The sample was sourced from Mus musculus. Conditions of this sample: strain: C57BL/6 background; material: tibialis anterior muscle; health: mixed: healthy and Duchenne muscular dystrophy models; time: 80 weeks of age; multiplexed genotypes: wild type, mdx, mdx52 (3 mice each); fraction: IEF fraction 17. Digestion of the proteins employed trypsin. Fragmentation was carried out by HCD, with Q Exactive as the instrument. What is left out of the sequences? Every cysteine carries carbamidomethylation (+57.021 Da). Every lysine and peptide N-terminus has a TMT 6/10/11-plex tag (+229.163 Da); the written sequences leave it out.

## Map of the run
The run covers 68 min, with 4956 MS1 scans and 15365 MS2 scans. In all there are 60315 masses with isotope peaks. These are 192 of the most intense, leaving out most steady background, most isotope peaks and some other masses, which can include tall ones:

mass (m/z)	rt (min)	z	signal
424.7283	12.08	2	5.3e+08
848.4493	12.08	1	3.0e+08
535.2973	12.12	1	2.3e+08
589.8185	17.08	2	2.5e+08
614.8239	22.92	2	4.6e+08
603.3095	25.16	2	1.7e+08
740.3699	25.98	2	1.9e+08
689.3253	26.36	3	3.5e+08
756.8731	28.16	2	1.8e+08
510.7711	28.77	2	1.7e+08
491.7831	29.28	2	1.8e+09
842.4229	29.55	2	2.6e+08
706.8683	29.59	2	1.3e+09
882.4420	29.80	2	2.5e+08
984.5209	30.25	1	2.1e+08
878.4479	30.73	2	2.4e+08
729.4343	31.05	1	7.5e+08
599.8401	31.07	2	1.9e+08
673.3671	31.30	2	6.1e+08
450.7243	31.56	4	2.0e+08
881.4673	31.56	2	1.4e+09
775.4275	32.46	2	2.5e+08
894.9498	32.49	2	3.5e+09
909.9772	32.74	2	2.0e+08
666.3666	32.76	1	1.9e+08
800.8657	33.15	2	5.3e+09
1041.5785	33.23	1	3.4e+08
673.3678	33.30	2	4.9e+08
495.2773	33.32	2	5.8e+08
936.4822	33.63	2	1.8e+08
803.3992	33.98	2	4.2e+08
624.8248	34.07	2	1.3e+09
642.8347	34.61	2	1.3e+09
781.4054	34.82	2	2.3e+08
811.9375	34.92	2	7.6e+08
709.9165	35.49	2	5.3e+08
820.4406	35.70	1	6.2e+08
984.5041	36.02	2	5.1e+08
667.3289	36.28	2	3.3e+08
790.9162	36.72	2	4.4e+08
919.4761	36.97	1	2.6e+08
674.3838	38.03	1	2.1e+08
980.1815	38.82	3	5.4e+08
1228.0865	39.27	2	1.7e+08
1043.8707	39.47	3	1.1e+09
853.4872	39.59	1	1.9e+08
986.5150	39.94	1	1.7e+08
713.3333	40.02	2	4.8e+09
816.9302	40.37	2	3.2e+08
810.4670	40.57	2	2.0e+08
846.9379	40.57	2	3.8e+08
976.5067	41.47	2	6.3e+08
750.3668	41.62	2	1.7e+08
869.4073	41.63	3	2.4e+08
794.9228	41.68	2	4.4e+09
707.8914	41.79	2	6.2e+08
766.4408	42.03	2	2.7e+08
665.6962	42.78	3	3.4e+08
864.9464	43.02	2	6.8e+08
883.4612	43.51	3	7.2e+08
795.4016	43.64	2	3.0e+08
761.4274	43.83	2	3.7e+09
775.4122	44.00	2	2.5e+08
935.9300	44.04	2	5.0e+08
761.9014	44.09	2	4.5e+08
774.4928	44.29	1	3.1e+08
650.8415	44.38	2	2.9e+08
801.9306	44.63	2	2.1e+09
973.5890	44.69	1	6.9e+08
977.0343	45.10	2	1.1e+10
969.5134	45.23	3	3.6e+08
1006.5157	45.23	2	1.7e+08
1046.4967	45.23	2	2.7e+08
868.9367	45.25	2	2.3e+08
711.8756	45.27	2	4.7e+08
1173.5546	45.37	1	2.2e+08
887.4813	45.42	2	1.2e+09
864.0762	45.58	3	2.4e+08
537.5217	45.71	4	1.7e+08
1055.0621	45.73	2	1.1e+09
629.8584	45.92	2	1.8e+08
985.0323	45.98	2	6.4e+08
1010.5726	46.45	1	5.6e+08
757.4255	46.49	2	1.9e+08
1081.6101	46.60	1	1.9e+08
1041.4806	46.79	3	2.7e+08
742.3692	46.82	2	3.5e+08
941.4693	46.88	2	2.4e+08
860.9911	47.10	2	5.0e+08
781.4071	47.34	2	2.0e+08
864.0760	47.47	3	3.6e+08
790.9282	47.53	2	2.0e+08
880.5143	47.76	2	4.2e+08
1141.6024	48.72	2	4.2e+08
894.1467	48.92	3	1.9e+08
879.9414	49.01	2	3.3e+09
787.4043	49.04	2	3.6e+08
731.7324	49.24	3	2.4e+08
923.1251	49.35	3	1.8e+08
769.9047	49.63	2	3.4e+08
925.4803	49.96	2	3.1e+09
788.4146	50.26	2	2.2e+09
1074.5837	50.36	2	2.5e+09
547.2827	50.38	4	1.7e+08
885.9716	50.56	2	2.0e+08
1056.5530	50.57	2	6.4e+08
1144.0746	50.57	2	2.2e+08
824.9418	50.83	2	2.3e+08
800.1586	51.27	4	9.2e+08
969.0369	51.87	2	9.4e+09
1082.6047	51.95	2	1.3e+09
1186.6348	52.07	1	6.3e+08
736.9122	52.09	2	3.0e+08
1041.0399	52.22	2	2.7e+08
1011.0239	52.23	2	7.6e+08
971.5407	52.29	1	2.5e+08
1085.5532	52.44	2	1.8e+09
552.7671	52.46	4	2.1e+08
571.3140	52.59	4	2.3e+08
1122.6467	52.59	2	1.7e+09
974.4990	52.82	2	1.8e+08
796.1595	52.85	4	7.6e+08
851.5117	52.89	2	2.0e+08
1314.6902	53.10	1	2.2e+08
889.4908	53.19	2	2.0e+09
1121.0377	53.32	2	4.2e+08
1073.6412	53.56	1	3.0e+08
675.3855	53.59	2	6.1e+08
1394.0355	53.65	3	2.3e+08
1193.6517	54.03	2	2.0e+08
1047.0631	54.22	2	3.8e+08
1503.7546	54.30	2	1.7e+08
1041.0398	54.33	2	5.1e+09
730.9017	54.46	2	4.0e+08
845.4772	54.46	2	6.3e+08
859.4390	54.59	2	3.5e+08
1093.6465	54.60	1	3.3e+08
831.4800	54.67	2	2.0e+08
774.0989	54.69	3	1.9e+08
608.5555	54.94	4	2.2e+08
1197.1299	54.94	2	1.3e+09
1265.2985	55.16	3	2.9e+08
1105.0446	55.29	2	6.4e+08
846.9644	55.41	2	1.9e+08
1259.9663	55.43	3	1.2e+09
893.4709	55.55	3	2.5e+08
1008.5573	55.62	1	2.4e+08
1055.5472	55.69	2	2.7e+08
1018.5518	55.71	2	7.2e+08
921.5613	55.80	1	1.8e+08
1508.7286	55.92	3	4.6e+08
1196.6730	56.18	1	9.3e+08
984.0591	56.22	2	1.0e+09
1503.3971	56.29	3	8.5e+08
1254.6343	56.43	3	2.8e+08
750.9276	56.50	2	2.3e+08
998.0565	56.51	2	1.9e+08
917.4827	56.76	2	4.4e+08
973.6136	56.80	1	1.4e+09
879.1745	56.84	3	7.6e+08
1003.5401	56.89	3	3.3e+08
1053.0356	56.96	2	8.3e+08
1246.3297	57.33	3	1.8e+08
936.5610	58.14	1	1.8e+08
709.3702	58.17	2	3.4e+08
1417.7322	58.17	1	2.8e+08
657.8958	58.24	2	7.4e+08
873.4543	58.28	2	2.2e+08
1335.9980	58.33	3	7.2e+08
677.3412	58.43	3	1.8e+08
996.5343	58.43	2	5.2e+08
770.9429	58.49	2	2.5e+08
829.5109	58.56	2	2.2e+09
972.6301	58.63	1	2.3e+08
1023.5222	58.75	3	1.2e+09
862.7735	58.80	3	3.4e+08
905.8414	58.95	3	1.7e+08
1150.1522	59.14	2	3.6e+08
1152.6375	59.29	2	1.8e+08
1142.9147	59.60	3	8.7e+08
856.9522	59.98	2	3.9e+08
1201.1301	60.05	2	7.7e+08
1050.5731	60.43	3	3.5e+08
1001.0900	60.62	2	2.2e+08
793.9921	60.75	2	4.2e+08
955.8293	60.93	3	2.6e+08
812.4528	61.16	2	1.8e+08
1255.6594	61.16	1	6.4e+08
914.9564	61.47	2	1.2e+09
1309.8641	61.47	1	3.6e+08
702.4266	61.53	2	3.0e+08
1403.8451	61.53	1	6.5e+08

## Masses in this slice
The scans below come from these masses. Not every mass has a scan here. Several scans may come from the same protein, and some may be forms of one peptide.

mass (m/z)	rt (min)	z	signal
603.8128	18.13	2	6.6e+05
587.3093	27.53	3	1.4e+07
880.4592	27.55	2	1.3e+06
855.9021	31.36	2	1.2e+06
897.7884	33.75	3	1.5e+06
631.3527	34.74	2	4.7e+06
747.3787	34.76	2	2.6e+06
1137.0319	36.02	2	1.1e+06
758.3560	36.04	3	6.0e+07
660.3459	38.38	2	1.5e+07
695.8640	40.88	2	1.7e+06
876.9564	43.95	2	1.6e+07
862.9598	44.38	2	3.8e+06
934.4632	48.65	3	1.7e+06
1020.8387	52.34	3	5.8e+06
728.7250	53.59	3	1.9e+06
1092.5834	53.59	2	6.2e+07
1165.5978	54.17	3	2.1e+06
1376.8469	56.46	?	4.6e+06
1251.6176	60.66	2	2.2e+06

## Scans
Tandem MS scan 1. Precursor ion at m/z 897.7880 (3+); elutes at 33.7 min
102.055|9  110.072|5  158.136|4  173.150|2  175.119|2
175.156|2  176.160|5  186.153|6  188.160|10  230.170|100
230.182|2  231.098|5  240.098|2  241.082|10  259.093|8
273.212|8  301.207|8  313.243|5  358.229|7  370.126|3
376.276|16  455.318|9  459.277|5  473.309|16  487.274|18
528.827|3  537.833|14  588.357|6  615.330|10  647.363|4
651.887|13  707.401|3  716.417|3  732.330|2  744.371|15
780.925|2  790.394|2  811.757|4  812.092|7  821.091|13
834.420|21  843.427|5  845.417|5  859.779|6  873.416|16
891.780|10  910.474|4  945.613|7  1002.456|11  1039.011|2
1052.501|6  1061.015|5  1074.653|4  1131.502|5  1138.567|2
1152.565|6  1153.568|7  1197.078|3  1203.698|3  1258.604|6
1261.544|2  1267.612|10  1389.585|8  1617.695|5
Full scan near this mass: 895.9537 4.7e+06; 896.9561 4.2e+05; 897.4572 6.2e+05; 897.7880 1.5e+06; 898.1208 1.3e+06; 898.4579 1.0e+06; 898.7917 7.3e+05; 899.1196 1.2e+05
Assigned peaks: {"y2+ +PD": 231.098, "y3+ +K": 588.357, "y4+ +K": 945.613, "y4++": 473.309, "y5+ +E": 1074.653, "y5++": 537.833, "y6+ +E": 1203.698, "y7++ +V": 651.887, "y9++ +EE": 780.925, "y13++": 1039.011, "b1+ +A": 301.207, "b2+ +G": 358.229, "b3+ +E": 487.274, "b4+ +Q": 615.330, "b5+ +E": 744.371, "b6+ +E": 873.416, "b7+ +E": 1002.456, "b8+ +E": 1131.502, "b10+ +EE": 1389.585, "b12+ +VE": 1617.695, "b14++ +EK": 1052.501, "y5-H2O++": 528.827, "y8-H2O++": 707.401, "a1+": 273.212, "a3+": 459.277, "a6+": 845.417, "precursor-H2O+++": 891.780, "imm(E)": 102.055, "whole tag": 230.170}
Match: AGEQEEEEEEVEEKKPD
ID confidence: 0.99
Other contenders: -

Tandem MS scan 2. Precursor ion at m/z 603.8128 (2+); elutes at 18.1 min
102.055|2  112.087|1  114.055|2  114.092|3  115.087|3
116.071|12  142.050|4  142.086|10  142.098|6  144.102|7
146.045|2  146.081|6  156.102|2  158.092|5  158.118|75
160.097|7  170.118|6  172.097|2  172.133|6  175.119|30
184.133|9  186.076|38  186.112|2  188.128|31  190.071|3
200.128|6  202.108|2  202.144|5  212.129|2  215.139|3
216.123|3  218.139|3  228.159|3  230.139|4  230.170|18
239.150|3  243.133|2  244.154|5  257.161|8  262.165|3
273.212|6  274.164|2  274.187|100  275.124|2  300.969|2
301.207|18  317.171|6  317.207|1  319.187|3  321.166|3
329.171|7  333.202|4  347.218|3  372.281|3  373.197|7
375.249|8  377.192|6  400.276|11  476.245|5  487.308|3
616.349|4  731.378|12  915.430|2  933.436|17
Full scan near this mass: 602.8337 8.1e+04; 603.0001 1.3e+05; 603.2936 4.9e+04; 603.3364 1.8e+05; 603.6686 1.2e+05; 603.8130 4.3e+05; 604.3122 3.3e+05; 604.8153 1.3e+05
Assigned peaks: {"y1+ +R": 175.119, "y2+ +V": 274.187, "y4+ +SD": 476.245, "b1+ +A": 301.207, "b2+ +V": 400.276, "b3+ +S": 487.308, "b4+ +E": 616.349, "b5+ +D": 731.378, "b7+ +SD": 933.436, "y1-NH3+": 158.092, "y2-NH3+": 257.161, "b7-H2O+": 915.430, "a1+": 273.212, "a2+": 372.281, "imm(E)": 102.055, "imm(R-NH3)": 112.087, "whole tag": 230.170}
Match: AVSEDSDVR
ID confidence: 0.99
Other contenders: -

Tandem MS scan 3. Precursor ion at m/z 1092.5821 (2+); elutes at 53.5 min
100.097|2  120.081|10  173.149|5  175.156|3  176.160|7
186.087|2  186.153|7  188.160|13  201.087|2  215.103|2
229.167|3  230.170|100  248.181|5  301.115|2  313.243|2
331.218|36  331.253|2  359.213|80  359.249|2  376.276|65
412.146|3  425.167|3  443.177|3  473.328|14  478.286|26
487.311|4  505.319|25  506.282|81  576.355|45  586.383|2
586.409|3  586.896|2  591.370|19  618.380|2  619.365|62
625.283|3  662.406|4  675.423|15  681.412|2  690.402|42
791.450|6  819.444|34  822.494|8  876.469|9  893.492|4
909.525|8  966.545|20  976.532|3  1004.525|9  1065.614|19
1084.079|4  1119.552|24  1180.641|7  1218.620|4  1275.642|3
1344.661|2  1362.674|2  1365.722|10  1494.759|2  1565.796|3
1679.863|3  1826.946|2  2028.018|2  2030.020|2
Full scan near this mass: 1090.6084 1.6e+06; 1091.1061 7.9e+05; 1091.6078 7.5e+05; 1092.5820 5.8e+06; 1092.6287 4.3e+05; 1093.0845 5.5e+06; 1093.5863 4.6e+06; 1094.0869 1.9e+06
Assigned peaks: {"y1+ +K": 376.276, "y2+ +E": 505.319, "y3+ +A": 576.355, "y4+ +V": 675.423, "y5+ +F": 822.494, "y6+ +S": 909.525, "y7+ +G": 966.545, "y8+ +V": 1065.614, "y9+ +D": 1180.641, "y11+ +GQ": 1365.722, "y12+ +E": 1494.759, "y13+ +A": 1565.796, "b1+ +E": 359.213, "b2+ +F": 506.282, "b3+ +L": 619.365, "b4+ +A": 690.402, "b5+ +E": 819.444, "b6+ +G": 876.469, "b7+ +Q": 1004.525, "b8+ +D": 1119.552, "b9+ +V": 1218.620, "b10+ +G": 1275.642, "b11+ +S": 1362.674, "y1-NH3+": 359.249, "y2-H2O+": 487.311, "b11-H2O+": 1344.661, "a1+": 331.218, "a2+": 478.286, "a3+": 591.370, "a4+": 662.406, "a5+": 791.450, "a7+": 976.532, "precursor-NH3++": 1084.079, "internal GQ": 186.087, "internal AE": 201.087, "internal DV": 215.103, "internal GQD": 301.115, "imm(F)": 120.081, "whole tag": 230.170}
Match: EFLAEGQDVGSFVAEK
ID confidence: 0.99
Other contenders: -

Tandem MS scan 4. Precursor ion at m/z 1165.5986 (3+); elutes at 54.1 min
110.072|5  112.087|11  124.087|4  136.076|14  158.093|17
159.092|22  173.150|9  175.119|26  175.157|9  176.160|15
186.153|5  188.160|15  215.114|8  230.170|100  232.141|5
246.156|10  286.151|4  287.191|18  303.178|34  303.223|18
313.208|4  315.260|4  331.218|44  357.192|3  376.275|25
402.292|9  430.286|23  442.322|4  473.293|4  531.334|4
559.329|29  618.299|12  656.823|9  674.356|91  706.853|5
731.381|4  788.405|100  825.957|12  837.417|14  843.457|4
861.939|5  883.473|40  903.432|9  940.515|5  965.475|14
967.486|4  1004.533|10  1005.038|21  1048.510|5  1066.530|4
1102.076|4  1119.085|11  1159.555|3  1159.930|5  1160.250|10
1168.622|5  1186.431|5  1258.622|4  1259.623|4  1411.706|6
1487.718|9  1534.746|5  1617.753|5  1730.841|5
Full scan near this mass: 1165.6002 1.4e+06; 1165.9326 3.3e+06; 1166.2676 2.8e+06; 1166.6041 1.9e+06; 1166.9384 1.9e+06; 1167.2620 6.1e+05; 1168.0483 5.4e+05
Assigned peaks: {"y1+ +R": 175.119, "y2+ +G": 232.141, "y3+ +A": 303.178, "y5+ +WE": 618.299, "y6+ +L": 731.381, "y7+ +G": 788.405, "y8+ +D": 903.432, "y10+ +QQ": 1159.555, "y11+ +V": 1258.622, "y13+ +TQ": 1487.718, "b1+ +T": 331.218, "b2+ +V": 430.286, "b3+ +E": 559.329, "b4+ +D": 674.356, "b5+ +Y": 837.417, "b6+ +Q": 965.475, "b7+ +T": 1066.530, "b10++ +LNK": 825.957, "b11++ +D": 883.473, "b13++ +IE": 1004.533, "b15++ +TQ": 1119.085, "b16++ +V": 1168.622, "y1-NH3+": 158.093, "y2-NH3+": 215.114, "y3-NH3+": 286.151, "y6-H2O++": 357.192, "b7-H2O+": 1048.510, "a1+": 303.223, "a2+": 402.292, "a3+": 531.334, "precursor-NH3+++": 1159.930, "internal KD": 473.293, "imm(R-NH3)": 112.087, "imm(Y)": 136.076, "imm(W)": 159.092, "whole tag": 230.170, "b13++ M+1": 1005.038, "y11+ M+1": 1259.623}
Match: TVEDYQTLNKDIETQVQQDGLWEAGR
ID confidence: 0.99
Other contenders: -

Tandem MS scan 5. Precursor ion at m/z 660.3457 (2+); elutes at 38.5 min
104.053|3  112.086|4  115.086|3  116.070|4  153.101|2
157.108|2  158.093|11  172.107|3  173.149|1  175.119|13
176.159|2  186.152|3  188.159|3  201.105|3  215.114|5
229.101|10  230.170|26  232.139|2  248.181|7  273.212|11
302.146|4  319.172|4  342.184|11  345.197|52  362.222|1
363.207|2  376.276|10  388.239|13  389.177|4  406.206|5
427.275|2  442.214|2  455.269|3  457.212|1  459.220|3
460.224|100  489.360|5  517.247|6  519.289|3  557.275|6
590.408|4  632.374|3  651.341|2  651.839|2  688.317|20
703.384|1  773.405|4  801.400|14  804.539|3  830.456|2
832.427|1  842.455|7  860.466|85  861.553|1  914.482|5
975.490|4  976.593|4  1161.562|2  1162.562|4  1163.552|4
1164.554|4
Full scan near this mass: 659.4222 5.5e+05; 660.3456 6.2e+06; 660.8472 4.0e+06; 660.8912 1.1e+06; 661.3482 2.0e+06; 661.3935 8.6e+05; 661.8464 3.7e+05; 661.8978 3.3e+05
Assigned peaks: {"y1+ +R": 175.119, "y2+ +G": 232.139, "y3+ +S": 319.172, "y4+ +S": 406.206, "y5+ +L": 519.289, "y6+ +L": 632.374, "y8+ +PM": 860.466, "y9+ +D": 975.490, "b1+ +D": 345.197, "b2+ +D": 460.224, "b3+ +P": 557.275, "b4+ +M": 688.317, "b5+ +L": 801.400, "b6+ +L": 914.482, "y1-H2O+": 157.108, "y1-NH3+": 158.093, "y2-NH3+": 215.114, "y3-NH3+": 302.146, "y4-NH3+": 389.177, "y8-H2O+": 842.455, "b2-H2O+": 442.214, "a5+": 773.405, "precursor-H2O++": 651.341, "internal PM-CO": 201.105, "internal PM": 229.101, "internal PML": 342.184, "internal PMLL": 455.269, "internal DPML": 457.212, "imm(M)": 104.053, "imm(R-NH3)": 112.086, "whole tag": 230.170, "precursor-H2O++ M+1": 651.839}
Match: DDPMLLSSGR
ID confidence: 0.99
Other contenders: -

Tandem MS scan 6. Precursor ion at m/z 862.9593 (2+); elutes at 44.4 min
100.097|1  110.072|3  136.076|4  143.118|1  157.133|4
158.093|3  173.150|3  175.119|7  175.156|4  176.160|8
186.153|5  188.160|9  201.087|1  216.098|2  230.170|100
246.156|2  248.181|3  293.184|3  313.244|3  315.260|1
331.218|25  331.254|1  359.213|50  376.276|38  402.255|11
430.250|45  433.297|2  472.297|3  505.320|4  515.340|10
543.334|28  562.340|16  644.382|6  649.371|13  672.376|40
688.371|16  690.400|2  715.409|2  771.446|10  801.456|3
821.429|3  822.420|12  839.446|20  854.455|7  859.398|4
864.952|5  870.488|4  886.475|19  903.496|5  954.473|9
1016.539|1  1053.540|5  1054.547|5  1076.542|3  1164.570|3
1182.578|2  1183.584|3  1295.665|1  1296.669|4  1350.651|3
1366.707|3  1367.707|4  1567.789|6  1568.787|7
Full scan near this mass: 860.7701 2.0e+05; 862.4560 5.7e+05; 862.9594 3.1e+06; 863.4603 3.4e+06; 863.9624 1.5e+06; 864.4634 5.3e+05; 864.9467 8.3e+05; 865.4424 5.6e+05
Assigned peaks: {"y1+ +K": 376.276, "y2+ +E": 505.320, "y3+ +G": 562.340, "y4+ +S": 649.371, "y5+ +W[Trp->Kynurenin]": 839.446, "y6+ +D": 954.473, "y7+ +V": 1053.540, "y8+ +E": 1182.578, "y9+ +L": 1295.665, "y10+ +A": 1366.707, "b1+ +E": 359.213, "b2+ +A": 430.250, "b3+ +L": 543.334, "b4+ +E": 672.376, "b5+ +V": 771.446, "b6+ +D": 886.475, "b7+ +W[Trp->Kynurenin]": 1076.542, "y5-H2O+": 821.429, "y5-NH3+": 822.420, "y8-H2O+": 1164.570, "a1+": 331.218, "a2+": 402.255, "a3+": 515.340, "a4+": 644.382, "whole tag": 230.170, "y7+ M+1": 1054.547, "y8+ M+1": 1183.584, "y10+ M+1": 1367.707}
Match: EALEVDW[Trp->Kynurenin]SGEK
ID confidence: 0.90
Other contenders: -

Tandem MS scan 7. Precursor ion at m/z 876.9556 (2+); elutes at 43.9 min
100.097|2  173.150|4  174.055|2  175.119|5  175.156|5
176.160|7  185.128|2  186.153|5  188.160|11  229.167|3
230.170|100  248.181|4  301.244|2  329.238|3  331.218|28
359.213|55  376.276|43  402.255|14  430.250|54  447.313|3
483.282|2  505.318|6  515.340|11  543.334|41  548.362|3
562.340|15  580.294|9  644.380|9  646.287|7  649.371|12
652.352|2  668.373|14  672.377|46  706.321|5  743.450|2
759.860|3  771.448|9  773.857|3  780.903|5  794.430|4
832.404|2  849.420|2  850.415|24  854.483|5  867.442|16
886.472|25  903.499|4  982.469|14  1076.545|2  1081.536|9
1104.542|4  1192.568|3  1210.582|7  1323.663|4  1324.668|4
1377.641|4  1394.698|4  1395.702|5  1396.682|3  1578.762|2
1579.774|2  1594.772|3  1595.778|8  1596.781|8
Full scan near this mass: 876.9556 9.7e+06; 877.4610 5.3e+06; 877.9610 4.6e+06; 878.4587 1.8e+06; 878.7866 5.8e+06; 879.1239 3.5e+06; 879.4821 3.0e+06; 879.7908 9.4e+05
Compared with scan 6, the neutral mass is about 27.99 Da heavier. Shared peaks include scan 6's b3+, b4+, b5+, b6+, y1+, y2+, y3+ and y4+. Shifted by that mass: that scan's b7+ to 1104.542, y5+ to 867.442, y6+ to 982.469, y7+ to 1081.536, y8+ to 1210.582.
Assigned peaks: {"y1+ +K": 376.276, "y2+ +E": 505.318, "y3+ +G": 562.340, "y4+ +S": 649.371, "y5+ +W[Dioxidation]": 867.442, "y6+ +D": 982.469, "y7+ +V": 1081.536, "y8+ +E": 1210.582, "y9+ +L": 1323.663, "y10+ +A": 1394.698, "b1+ +E": 359.213, "b2+ +A": 430.250, "b3+ +L": 543.334, "b4+ +E": 672.377, "b5+ +V": 771.448, "b6+ +D": 886.472, "b7+ +W[Dioxidation]": 1104.542, "b10+ +SGE": 1377.641, "y5-NH3+": 850.415, "y8-H2O+": 1192.568, "a1+": 331.218, "a2+": 402.255, "a3+": 515.340, "a4+": 644.380, "a5+": 743.450, "a7+": 1076.545, "internal AL": 185.128, "whole tag": 230.170, "y9+ M+1": 1324.668, "y10+ M+1": 1395.702}
Match: EALEVDW[Dioxidation]SGEK
ID confidence: 0.90
Other contenders: -

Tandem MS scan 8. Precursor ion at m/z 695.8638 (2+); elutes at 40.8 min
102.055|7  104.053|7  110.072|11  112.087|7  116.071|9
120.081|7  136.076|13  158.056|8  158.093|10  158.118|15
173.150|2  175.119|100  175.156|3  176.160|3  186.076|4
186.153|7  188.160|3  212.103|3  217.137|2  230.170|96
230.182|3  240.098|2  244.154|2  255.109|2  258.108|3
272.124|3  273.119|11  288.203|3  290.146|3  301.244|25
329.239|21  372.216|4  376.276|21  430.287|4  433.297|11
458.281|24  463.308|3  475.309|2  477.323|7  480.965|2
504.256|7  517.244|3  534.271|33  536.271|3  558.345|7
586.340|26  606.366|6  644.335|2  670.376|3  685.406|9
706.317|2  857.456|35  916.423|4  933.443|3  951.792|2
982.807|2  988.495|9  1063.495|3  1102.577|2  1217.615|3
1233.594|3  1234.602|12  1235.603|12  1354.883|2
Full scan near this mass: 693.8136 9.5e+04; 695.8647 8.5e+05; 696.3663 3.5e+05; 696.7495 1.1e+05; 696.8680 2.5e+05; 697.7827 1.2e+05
Assigned peaks: {"y1+ +R": 175.119, "y2+ +D": 290.146, "y4+ +MI": 534.271, "y6+ +GD": 706.317, "y8+ +QV": 933.443, "b1+ +V": 329.239, "b2+ +E": 458.281, "b3+ +Q": 586.340, "b4+ +V": 685.406, "b6+ +GD": 857.456, "b7+ +M": 988.495, "y1-NH3+": 158.093, "y2-NH3+": 273.119, "y4-NH3+": 517.244, "y8-NH3+": 916.423, "a1+": 301.244, "a2+": 430.287, "a3+": 558.345, "internal EQ-H2O": 240.098, "internal EQ": 258.108, "internal VGD": 272.124, "imm(E)": 102.055, "imm(M)": 104.053, "imm(R-NH3)": 112.087, "whole tag": 230.170}
Match: VEQVGDMIDR
ID confidence: 0.99
Other contenders: -

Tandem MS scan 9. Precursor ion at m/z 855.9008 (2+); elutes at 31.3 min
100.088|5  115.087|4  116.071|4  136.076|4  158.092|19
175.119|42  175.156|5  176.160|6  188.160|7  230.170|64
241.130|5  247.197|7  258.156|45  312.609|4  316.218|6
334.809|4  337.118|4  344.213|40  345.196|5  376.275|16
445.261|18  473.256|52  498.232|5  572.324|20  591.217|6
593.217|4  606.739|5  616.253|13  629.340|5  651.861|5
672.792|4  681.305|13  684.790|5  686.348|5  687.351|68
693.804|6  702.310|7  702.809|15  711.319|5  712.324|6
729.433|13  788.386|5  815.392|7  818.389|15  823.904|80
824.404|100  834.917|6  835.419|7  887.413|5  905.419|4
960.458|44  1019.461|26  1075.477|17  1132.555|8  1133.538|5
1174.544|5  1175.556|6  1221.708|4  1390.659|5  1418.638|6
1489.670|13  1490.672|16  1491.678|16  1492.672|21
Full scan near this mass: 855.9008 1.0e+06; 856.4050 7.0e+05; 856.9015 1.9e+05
Assigned peaks: {"y1+ +R": 175.119, "b1+ +N": 344.213, "b2+ +E": 473.256, "b3+ +V": 572.324, "b4+ +D": 687.351, "b5+ +M": 818.389, "b6+ +S": 905.419, "b7+ +N": 1019.461, "b8+ +I": 1132.555, "y1-NH3+": 158.092, "y2-CH4SO+": 258.156, "y8-CH4SO+": 960.458, "y9-CH4SO+": 1075.477, "y10-CH4SO+": 1174.544, "b6-H2O+": 887.413, "a1+": 316.218, "a2+": 445.261, "precursor-CH4SO++": 823.904, "whole tag": 230.170, "precursor-CH4SO++ M+1": 824.404, "y10-CH4SO+ M+1": 1175.556}
Match: NEVDMSNIQEM[Oxidation]R
ID confidence: 0.99
Other contenders: -

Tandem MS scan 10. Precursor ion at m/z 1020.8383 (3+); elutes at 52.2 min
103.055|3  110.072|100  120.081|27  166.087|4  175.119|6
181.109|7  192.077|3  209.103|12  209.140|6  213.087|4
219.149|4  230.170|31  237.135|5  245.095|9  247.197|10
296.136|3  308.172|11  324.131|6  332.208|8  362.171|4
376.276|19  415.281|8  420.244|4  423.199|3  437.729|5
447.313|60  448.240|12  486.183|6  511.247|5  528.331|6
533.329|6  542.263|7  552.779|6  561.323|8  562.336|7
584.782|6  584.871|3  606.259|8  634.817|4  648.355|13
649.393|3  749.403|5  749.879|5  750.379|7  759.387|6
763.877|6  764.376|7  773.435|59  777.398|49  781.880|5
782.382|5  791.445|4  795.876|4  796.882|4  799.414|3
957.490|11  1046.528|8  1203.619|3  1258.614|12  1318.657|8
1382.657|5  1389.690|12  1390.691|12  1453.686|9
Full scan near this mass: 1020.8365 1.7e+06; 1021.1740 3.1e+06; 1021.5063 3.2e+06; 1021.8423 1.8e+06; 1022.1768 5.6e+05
Assigned peaks: {"y1+ +K": 376.276, "y2+ +A": 447.313, "y3+ +D": 562.336, "y5+ +PN": 773.435, "y8+ +GTD": 1046.528, "y10+ +PD": 1258.614, "b1+ +W[Dioxidation]": 448.240, "b2+ +L": 561.323, "b3+ +S": 648.355, "b4+ +E": 777.398, "b9+": 1382.657, "b10+ +A": 1453.686, "b11++ +H": 795.876, "b4-H2O+": 759.387, "b6-CH4SO+": 957.490, "b8-CH4SO+": 1203.619, "b9-CH4SO+": 1318.657, "b10-CH4SO+": 1389.690, "a1+": 420.244, "a2+": 533.329, "a4+": 749.403, "internal AH-CO": 181.109, "internal AH": 209.103, "internal HV-CO": 209.140, "internal PD": 213.087, "internal HV": 237.135, "internal PM[Oxidation]": 245.095, "internal AHV": 308.172, "internal DAH": 324.131, "internal FVD": 362.171, "internal VDAH": 423.199, "internal PDGTD": 486.183, "internal PM[Oxidation]FVD": 606.259, "imm(H)": 110.072, "imm(F)": 120.081, "whole tag": 230.170, "b10-CH4SO+ M+1": 1390.691}
Match: W[Dioxidation]LSEPM[Oxidation]FVDAHVIPDGTDPNDAK
ID confidence: 0.90
Other contenders: -

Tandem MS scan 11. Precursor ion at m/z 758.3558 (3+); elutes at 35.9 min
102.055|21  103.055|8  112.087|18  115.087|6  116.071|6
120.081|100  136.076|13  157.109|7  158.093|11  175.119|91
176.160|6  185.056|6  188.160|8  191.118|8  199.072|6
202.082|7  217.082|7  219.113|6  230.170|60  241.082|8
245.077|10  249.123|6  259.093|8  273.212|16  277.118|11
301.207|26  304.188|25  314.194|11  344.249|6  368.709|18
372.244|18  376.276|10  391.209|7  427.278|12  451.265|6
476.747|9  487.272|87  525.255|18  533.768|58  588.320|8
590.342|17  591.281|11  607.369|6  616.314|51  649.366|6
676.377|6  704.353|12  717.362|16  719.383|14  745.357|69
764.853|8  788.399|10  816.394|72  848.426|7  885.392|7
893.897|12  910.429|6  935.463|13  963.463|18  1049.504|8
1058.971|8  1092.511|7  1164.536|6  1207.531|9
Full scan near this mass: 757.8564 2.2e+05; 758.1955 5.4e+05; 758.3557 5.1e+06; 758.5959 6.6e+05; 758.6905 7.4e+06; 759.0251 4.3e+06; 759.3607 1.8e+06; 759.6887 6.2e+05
Assigned peaks: {"y1+ +R": 175.119, "y4+ +YIR": 607.369, "y4++": 304.188, "y5++ +E": 368.709, "y7++ +SE": 476.747, "y8++ +N": 533.768, "y9++ +D": 591.281, "y12++ +AFE": 764.853, "y14++ +EE": 893.897, "b1+ +A": 301.207, "b2+ +A": 372.244, "b3+ +D": 487.272, "b4+ +E": 616.314, "b5+ +E": 745.357, "b6+ +A": 816.394, "b7+ +F": 963.463, "b8+ +E": 1092.511, "b9+ +D": 1207.531, "y1-H2O+": 157.109, "y1-NH3+": 158.093, "y2-NH3+": 314.194, "y3-NH3+": 427.278, "y4-NH3+": 590.342, "y5-NH3+": 719.383, "y6-NH3+": 848.426, "y7-NH3+": 935.463, "y8-NH3+": 1049.504, "y8-NH3++": 525.255, "y9-NH3+": 1164.536, "y14-NH3++": 885.392, "a1+": 273.212, "a2+": 344.249, "a4+": 588.320, "a5+": 717.362, "a6+": 788.399, "internal AF-CO": 191.118, "internal SE-H2O": 199.072, "internal NS": 202.082, "internal SE": 217.082, "internal AF": 219.113, "internal EE-H2O": 241.082, "internal DE": 245.077, "internal FE-CO": 249.123, "internal EE": 259.093, "internal FE": 277.118, "imm(E)": 102.055, "imm(R-NH3)": 112.087, "imm(F)": 120.081, "imm(Y)": 136.076, "whole tag": 230.170}
Match: AADEEAFEDNSEEYIRR
ID confidence: 0.99
Other contenders: -

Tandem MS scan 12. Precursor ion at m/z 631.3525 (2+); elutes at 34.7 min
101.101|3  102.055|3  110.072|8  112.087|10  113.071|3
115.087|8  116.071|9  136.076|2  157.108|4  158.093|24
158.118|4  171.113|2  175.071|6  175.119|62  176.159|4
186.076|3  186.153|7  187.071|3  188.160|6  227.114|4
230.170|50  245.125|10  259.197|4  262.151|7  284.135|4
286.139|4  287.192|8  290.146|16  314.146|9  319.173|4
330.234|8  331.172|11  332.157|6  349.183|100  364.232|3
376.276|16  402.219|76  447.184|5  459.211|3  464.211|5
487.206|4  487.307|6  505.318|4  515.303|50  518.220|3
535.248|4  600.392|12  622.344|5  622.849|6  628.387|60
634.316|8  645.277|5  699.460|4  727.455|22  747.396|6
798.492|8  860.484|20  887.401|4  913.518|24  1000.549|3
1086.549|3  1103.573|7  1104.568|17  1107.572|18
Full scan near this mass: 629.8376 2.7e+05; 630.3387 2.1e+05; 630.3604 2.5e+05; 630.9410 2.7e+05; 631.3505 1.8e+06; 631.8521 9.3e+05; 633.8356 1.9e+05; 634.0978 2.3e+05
Assigned peaks: {"y1+ +R": 175.119, "y2+ +S": 262.151, "y3+ +S": 349.183, "y4+ +D": 464.211, "y5+ +A": 535.248, "y6+ +V": 634.316, "y7+ +I": 747.396, "y8+ +L": 860.484, "b1+ +G": 287.192, "b2+ +D": 402.219, "b3+ +L": 515.303, "b4+ +I": 628.387, "b5+ +V": 727.455, "b6+ +A": 798.492, "b7+ +D": 913.518, "b8+ +S": 1000.549, "y1-H2O+": 157.108, "y1-NH3+": 158.093, "y2-NH3+": 245.125, "y3-H2O+": 331.172, "y3-NH3+": 332.157, "y4-NH3+": 447.184, "y5-NH3+": 518.220, "a1+": 259.197, "a3+": 487.307, "a4+": 600.392, "a5+": 699.460, "precursor-H2O++": 622.344, "internal VA": 171.113, "internal SS": 175.071, "internal AD": 187.071, "internal VAD": 286.139, "imm(R-NH3)": 112.087, "whole tag": 230.170, "precursor-H2O++ M+1": 622.849}
Match: GDLIVADSSR
ID confidence: 0.99
Other contenders: -

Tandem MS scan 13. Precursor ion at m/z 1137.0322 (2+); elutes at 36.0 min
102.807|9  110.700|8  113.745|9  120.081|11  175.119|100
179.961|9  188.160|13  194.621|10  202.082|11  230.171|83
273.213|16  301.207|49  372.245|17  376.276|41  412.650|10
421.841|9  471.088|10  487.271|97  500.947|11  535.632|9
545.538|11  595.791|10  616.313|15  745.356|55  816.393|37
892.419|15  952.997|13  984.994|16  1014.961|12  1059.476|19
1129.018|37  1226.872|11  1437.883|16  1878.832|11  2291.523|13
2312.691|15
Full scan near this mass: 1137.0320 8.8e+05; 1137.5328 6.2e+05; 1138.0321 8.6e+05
The same neutral mass as scan 11, in a different charge state and at about the same time. Shared peaks include that scan's b1+, b2+, b3+, b4+, b5+, b6+ and y1+.
Assigned peaks: {"y1+ +R": 175.119, "b1+ +A": 301.207, "b2+ +A": 372.245, "b3+ +D": 487.271, "b4+ +E": 616.313, "b5+ +E": 745.356, "b6+ +A": 816.393, "a1+": 273.213, "internal NS": 202.082, "imm(F)": 120.081, "whole tag": 230.171}
Match: AADEEAFEDNSEEYIRR
ID confidence: 0.90
Other contenders: -

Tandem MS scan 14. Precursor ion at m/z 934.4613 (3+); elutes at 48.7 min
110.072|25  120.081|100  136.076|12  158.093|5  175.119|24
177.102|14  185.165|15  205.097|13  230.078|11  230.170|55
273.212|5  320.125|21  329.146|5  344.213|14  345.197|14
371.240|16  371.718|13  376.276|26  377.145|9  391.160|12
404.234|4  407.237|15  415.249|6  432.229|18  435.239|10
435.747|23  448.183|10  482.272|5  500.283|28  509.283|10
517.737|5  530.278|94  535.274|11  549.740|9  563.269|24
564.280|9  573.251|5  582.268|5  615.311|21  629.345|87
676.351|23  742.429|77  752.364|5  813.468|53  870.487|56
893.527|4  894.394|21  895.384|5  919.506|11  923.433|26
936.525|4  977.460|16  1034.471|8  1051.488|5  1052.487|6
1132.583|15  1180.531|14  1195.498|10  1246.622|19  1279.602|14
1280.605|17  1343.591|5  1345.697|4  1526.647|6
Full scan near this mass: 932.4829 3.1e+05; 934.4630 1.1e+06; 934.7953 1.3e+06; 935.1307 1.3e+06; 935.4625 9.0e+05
Assigned peaks: {"y1+ +R": 175.119, "y3+ +LM[Oxidation]": 435.239, "y4+ +E": 564.280, "y11+": 1343.591, "b1+ +N": 344.213, "b2+ +A": 415.249, "b3+ +D": 530.278, "b4+ +V": 629.345, "b5+ +I": 742.429, "b6+ +A": 813.468, "b7+ +G": 870.487, "b9+ +FD": 1132.583, "b11+ +GG": 1246.622, "b12+ +V": 1345.697, "y1-NH3+": 158.093, "y3-CH4SO+": 371.240, "y4-CH4SO+": 500.283, "y5-CH4SO+": 615.311, "y6-CH4SO+": 752.364, "y8-CH4SO+": 923.433, "y9-CH4SO+": 1051.488, "y9-NH3++": 549.740, "y10-CH4SO+": 1180.531, "y11-CH4SO+": 1279.602, "internal GF-CO": 177.102, "internal GF": 205.097, "internal DGG": 230.078, "internal GFD": 320.125, "internal DGGV": 329.146, "internal GFDG": 377.145, "internal AGFD": 391.160, "imm(H)": 110.072, "imm(F)": 120.081, "whole tag": 230.170, "y9-CH4SO+ M+1": 1052.487, "y11-CH4SO+ M+1": 1280.605}
Match: NADVIAGFDGGVIVEQGNHDELM[Oxidation]R
ID confidence: 0.99
Other contenders: -

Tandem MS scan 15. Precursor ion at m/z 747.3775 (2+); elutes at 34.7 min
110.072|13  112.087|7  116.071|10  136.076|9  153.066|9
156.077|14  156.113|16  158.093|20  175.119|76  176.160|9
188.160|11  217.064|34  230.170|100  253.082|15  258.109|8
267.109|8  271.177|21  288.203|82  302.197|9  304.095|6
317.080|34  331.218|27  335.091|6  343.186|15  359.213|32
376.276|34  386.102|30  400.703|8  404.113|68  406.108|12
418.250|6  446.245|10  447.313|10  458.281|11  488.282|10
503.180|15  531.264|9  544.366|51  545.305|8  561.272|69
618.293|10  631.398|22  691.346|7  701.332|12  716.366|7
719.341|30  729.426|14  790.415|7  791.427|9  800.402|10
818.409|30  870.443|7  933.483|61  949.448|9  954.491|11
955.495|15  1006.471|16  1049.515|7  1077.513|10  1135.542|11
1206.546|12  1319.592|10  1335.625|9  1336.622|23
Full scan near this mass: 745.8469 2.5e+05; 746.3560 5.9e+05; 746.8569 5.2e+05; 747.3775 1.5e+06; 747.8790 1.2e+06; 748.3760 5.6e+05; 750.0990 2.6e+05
Assigned peaks: {"y1+ +R": 175.119, "y2+ +L": 288.203, "y4+ +AE": 488.282, "y5+ +G": 545.305, "y9+": 933.483, "y11+ +SN[Deamidated]": 1135.542, "b1+ +E": 359.213, "b2+ +S": 446.245, "b3+ +N[Deamidated]": 561.272, "b4+ +G": 618.293, "b5+ +T": 719.341, "b6+ +V": 818.409, "b7+ +M": 949.448, "b8+ +G": 1006.471, "b9+ +A": 1077.513, "b10+ +E": 1206.546, "y1-NH3+": 158.093, "y2-NH3+": 271.177, "b5-H2O+": 701.332, "b6-H2O+": 800.402, "a1+": 331.218, "a2+": 418.250, "a5+": 691.346, "a6+": 790.415, "a9+": 1049.515, "internal GAE": 258.109, "imm(R-NH3)": 112.087, "whole tag": 230.170}
Match: ESN[Deamidated]GTVMGAELR
ID confidence: 0.99
Other contenders: -

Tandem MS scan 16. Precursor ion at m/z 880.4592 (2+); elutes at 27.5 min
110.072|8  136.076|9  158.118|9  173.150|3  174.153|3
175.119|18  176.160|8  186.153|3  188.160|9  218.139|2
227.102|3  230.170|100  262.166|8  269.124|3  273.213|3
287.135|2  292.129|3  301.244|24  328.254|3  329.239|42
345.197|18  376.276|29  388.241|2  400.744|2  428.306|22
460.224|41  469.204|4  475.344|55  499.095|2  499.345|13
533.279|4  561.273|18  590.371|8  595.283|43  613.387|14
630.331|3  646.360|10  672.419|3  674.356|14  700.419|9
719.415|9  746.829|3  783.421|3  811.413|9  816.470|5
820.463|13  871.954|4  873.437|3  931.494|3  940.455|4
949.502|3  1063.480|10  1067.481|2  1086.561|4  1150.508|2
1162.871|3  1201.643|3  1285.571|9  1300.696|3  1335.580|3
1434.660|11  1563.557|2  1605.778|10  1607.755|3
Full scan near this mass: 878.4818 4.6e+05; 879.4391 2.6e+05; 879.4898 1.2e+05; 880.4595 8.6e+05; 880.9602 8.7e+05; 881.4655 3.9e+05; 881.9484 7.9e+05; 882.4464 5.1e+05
Assigned peaks: {"y1+ +K": 376.276, "y2+ +V": 475.344, "y3+ +D": 590.371, "y4+ +E": 719.415, "y5+ +T": 820.463, "y6+ +E": 949.502, "y7+ +H": 1086.561, "y9+ +TL": 1300.696, "b1+ +D": 345.197, "b2+ +D": 460.224, "b3+ +T": 561.273, "b4+ +L": 674.356, "b5+ +H": 811.413, "b6+ +E": 940.455, "b9+ +TED": 1285.571, "y6-H2O+": 931.494, "a3+": 533.279, "a4+": 646.360, "a5+": 783.421, "precursor-NH3++": 871.954, "imm(H)": 110.072, "whole tag": 230.170}
Match: DDTLHETEDVK
ID confidence: 0.99
Other contenders: -

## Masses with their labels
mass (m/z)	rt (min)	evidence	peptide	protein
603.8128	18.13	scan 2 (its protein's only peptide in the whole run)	AVSEDSDVR	Alpk3 (rests on one peptide)
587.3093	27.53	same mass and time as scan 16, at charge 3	DDTLHETEDVK	Uqcrb
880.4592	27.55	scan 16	DDTLHETEDVK	Uqcrb
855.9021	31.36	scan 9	NEVDMSNIQEM[Oxidation]R	Dlst
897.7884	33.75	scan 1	AGEQEEEEEEVEEKKPD	Ryr1
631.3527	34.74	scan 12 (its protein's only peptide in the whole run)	GDLIVADSSR	Trim32 (rests on one peptide)
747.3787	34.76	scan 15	ESN[Deamidated]GTVMGAELR	Myl4
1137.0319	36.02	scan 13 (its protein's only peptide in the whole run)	AADEEAFEDNSEEYIRR	Cse1l (rests on one peptide)
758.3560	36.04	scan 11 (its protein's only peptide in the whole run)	AADEEAFEDNSEEYIRR	Cse1l (rests on one peptide)
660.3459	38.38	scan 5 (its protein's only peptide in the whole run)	DDPMLLSSGR	Pcmt1 (rests on one peptide)
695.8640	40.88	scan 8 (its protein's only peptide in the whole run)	VEQVGDMIDR	Exoc7 (rests on one peptide)
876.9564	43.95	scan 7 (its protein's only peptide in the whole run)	EALEVDW[Dioxidation]SGEK	Sae1 (rests on one peptide)
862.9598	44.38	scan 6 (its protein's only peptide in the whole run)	EALEVDW[Trp->Kynurenin]SGEK	Sae1 (rests on one peptide)
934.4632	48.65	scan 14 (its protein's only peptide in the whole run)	NADVIAGFDGGVIVEQGNHDELM[Oxidation]R	Abcb1a (or a close relative) (rests on one peptide)
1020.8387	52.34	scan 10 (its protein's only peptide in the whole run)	W[Dioxidation]LSEPM[Oxidation]FVDAHVIPDGTDPNDAK	Sema3c (rests on one peptide)
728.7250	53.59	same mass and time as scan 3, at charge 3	EFLAEGQDVGSFVAEK	Eif4g1
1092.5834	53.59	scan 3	EFLAEGQDVGSFVAEK	Eif4g1
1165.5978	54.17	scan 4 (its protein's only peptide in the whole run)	TVEDYQTLNKDIETQVQQDGLWEAGR	H6pd (rests on one peptide)
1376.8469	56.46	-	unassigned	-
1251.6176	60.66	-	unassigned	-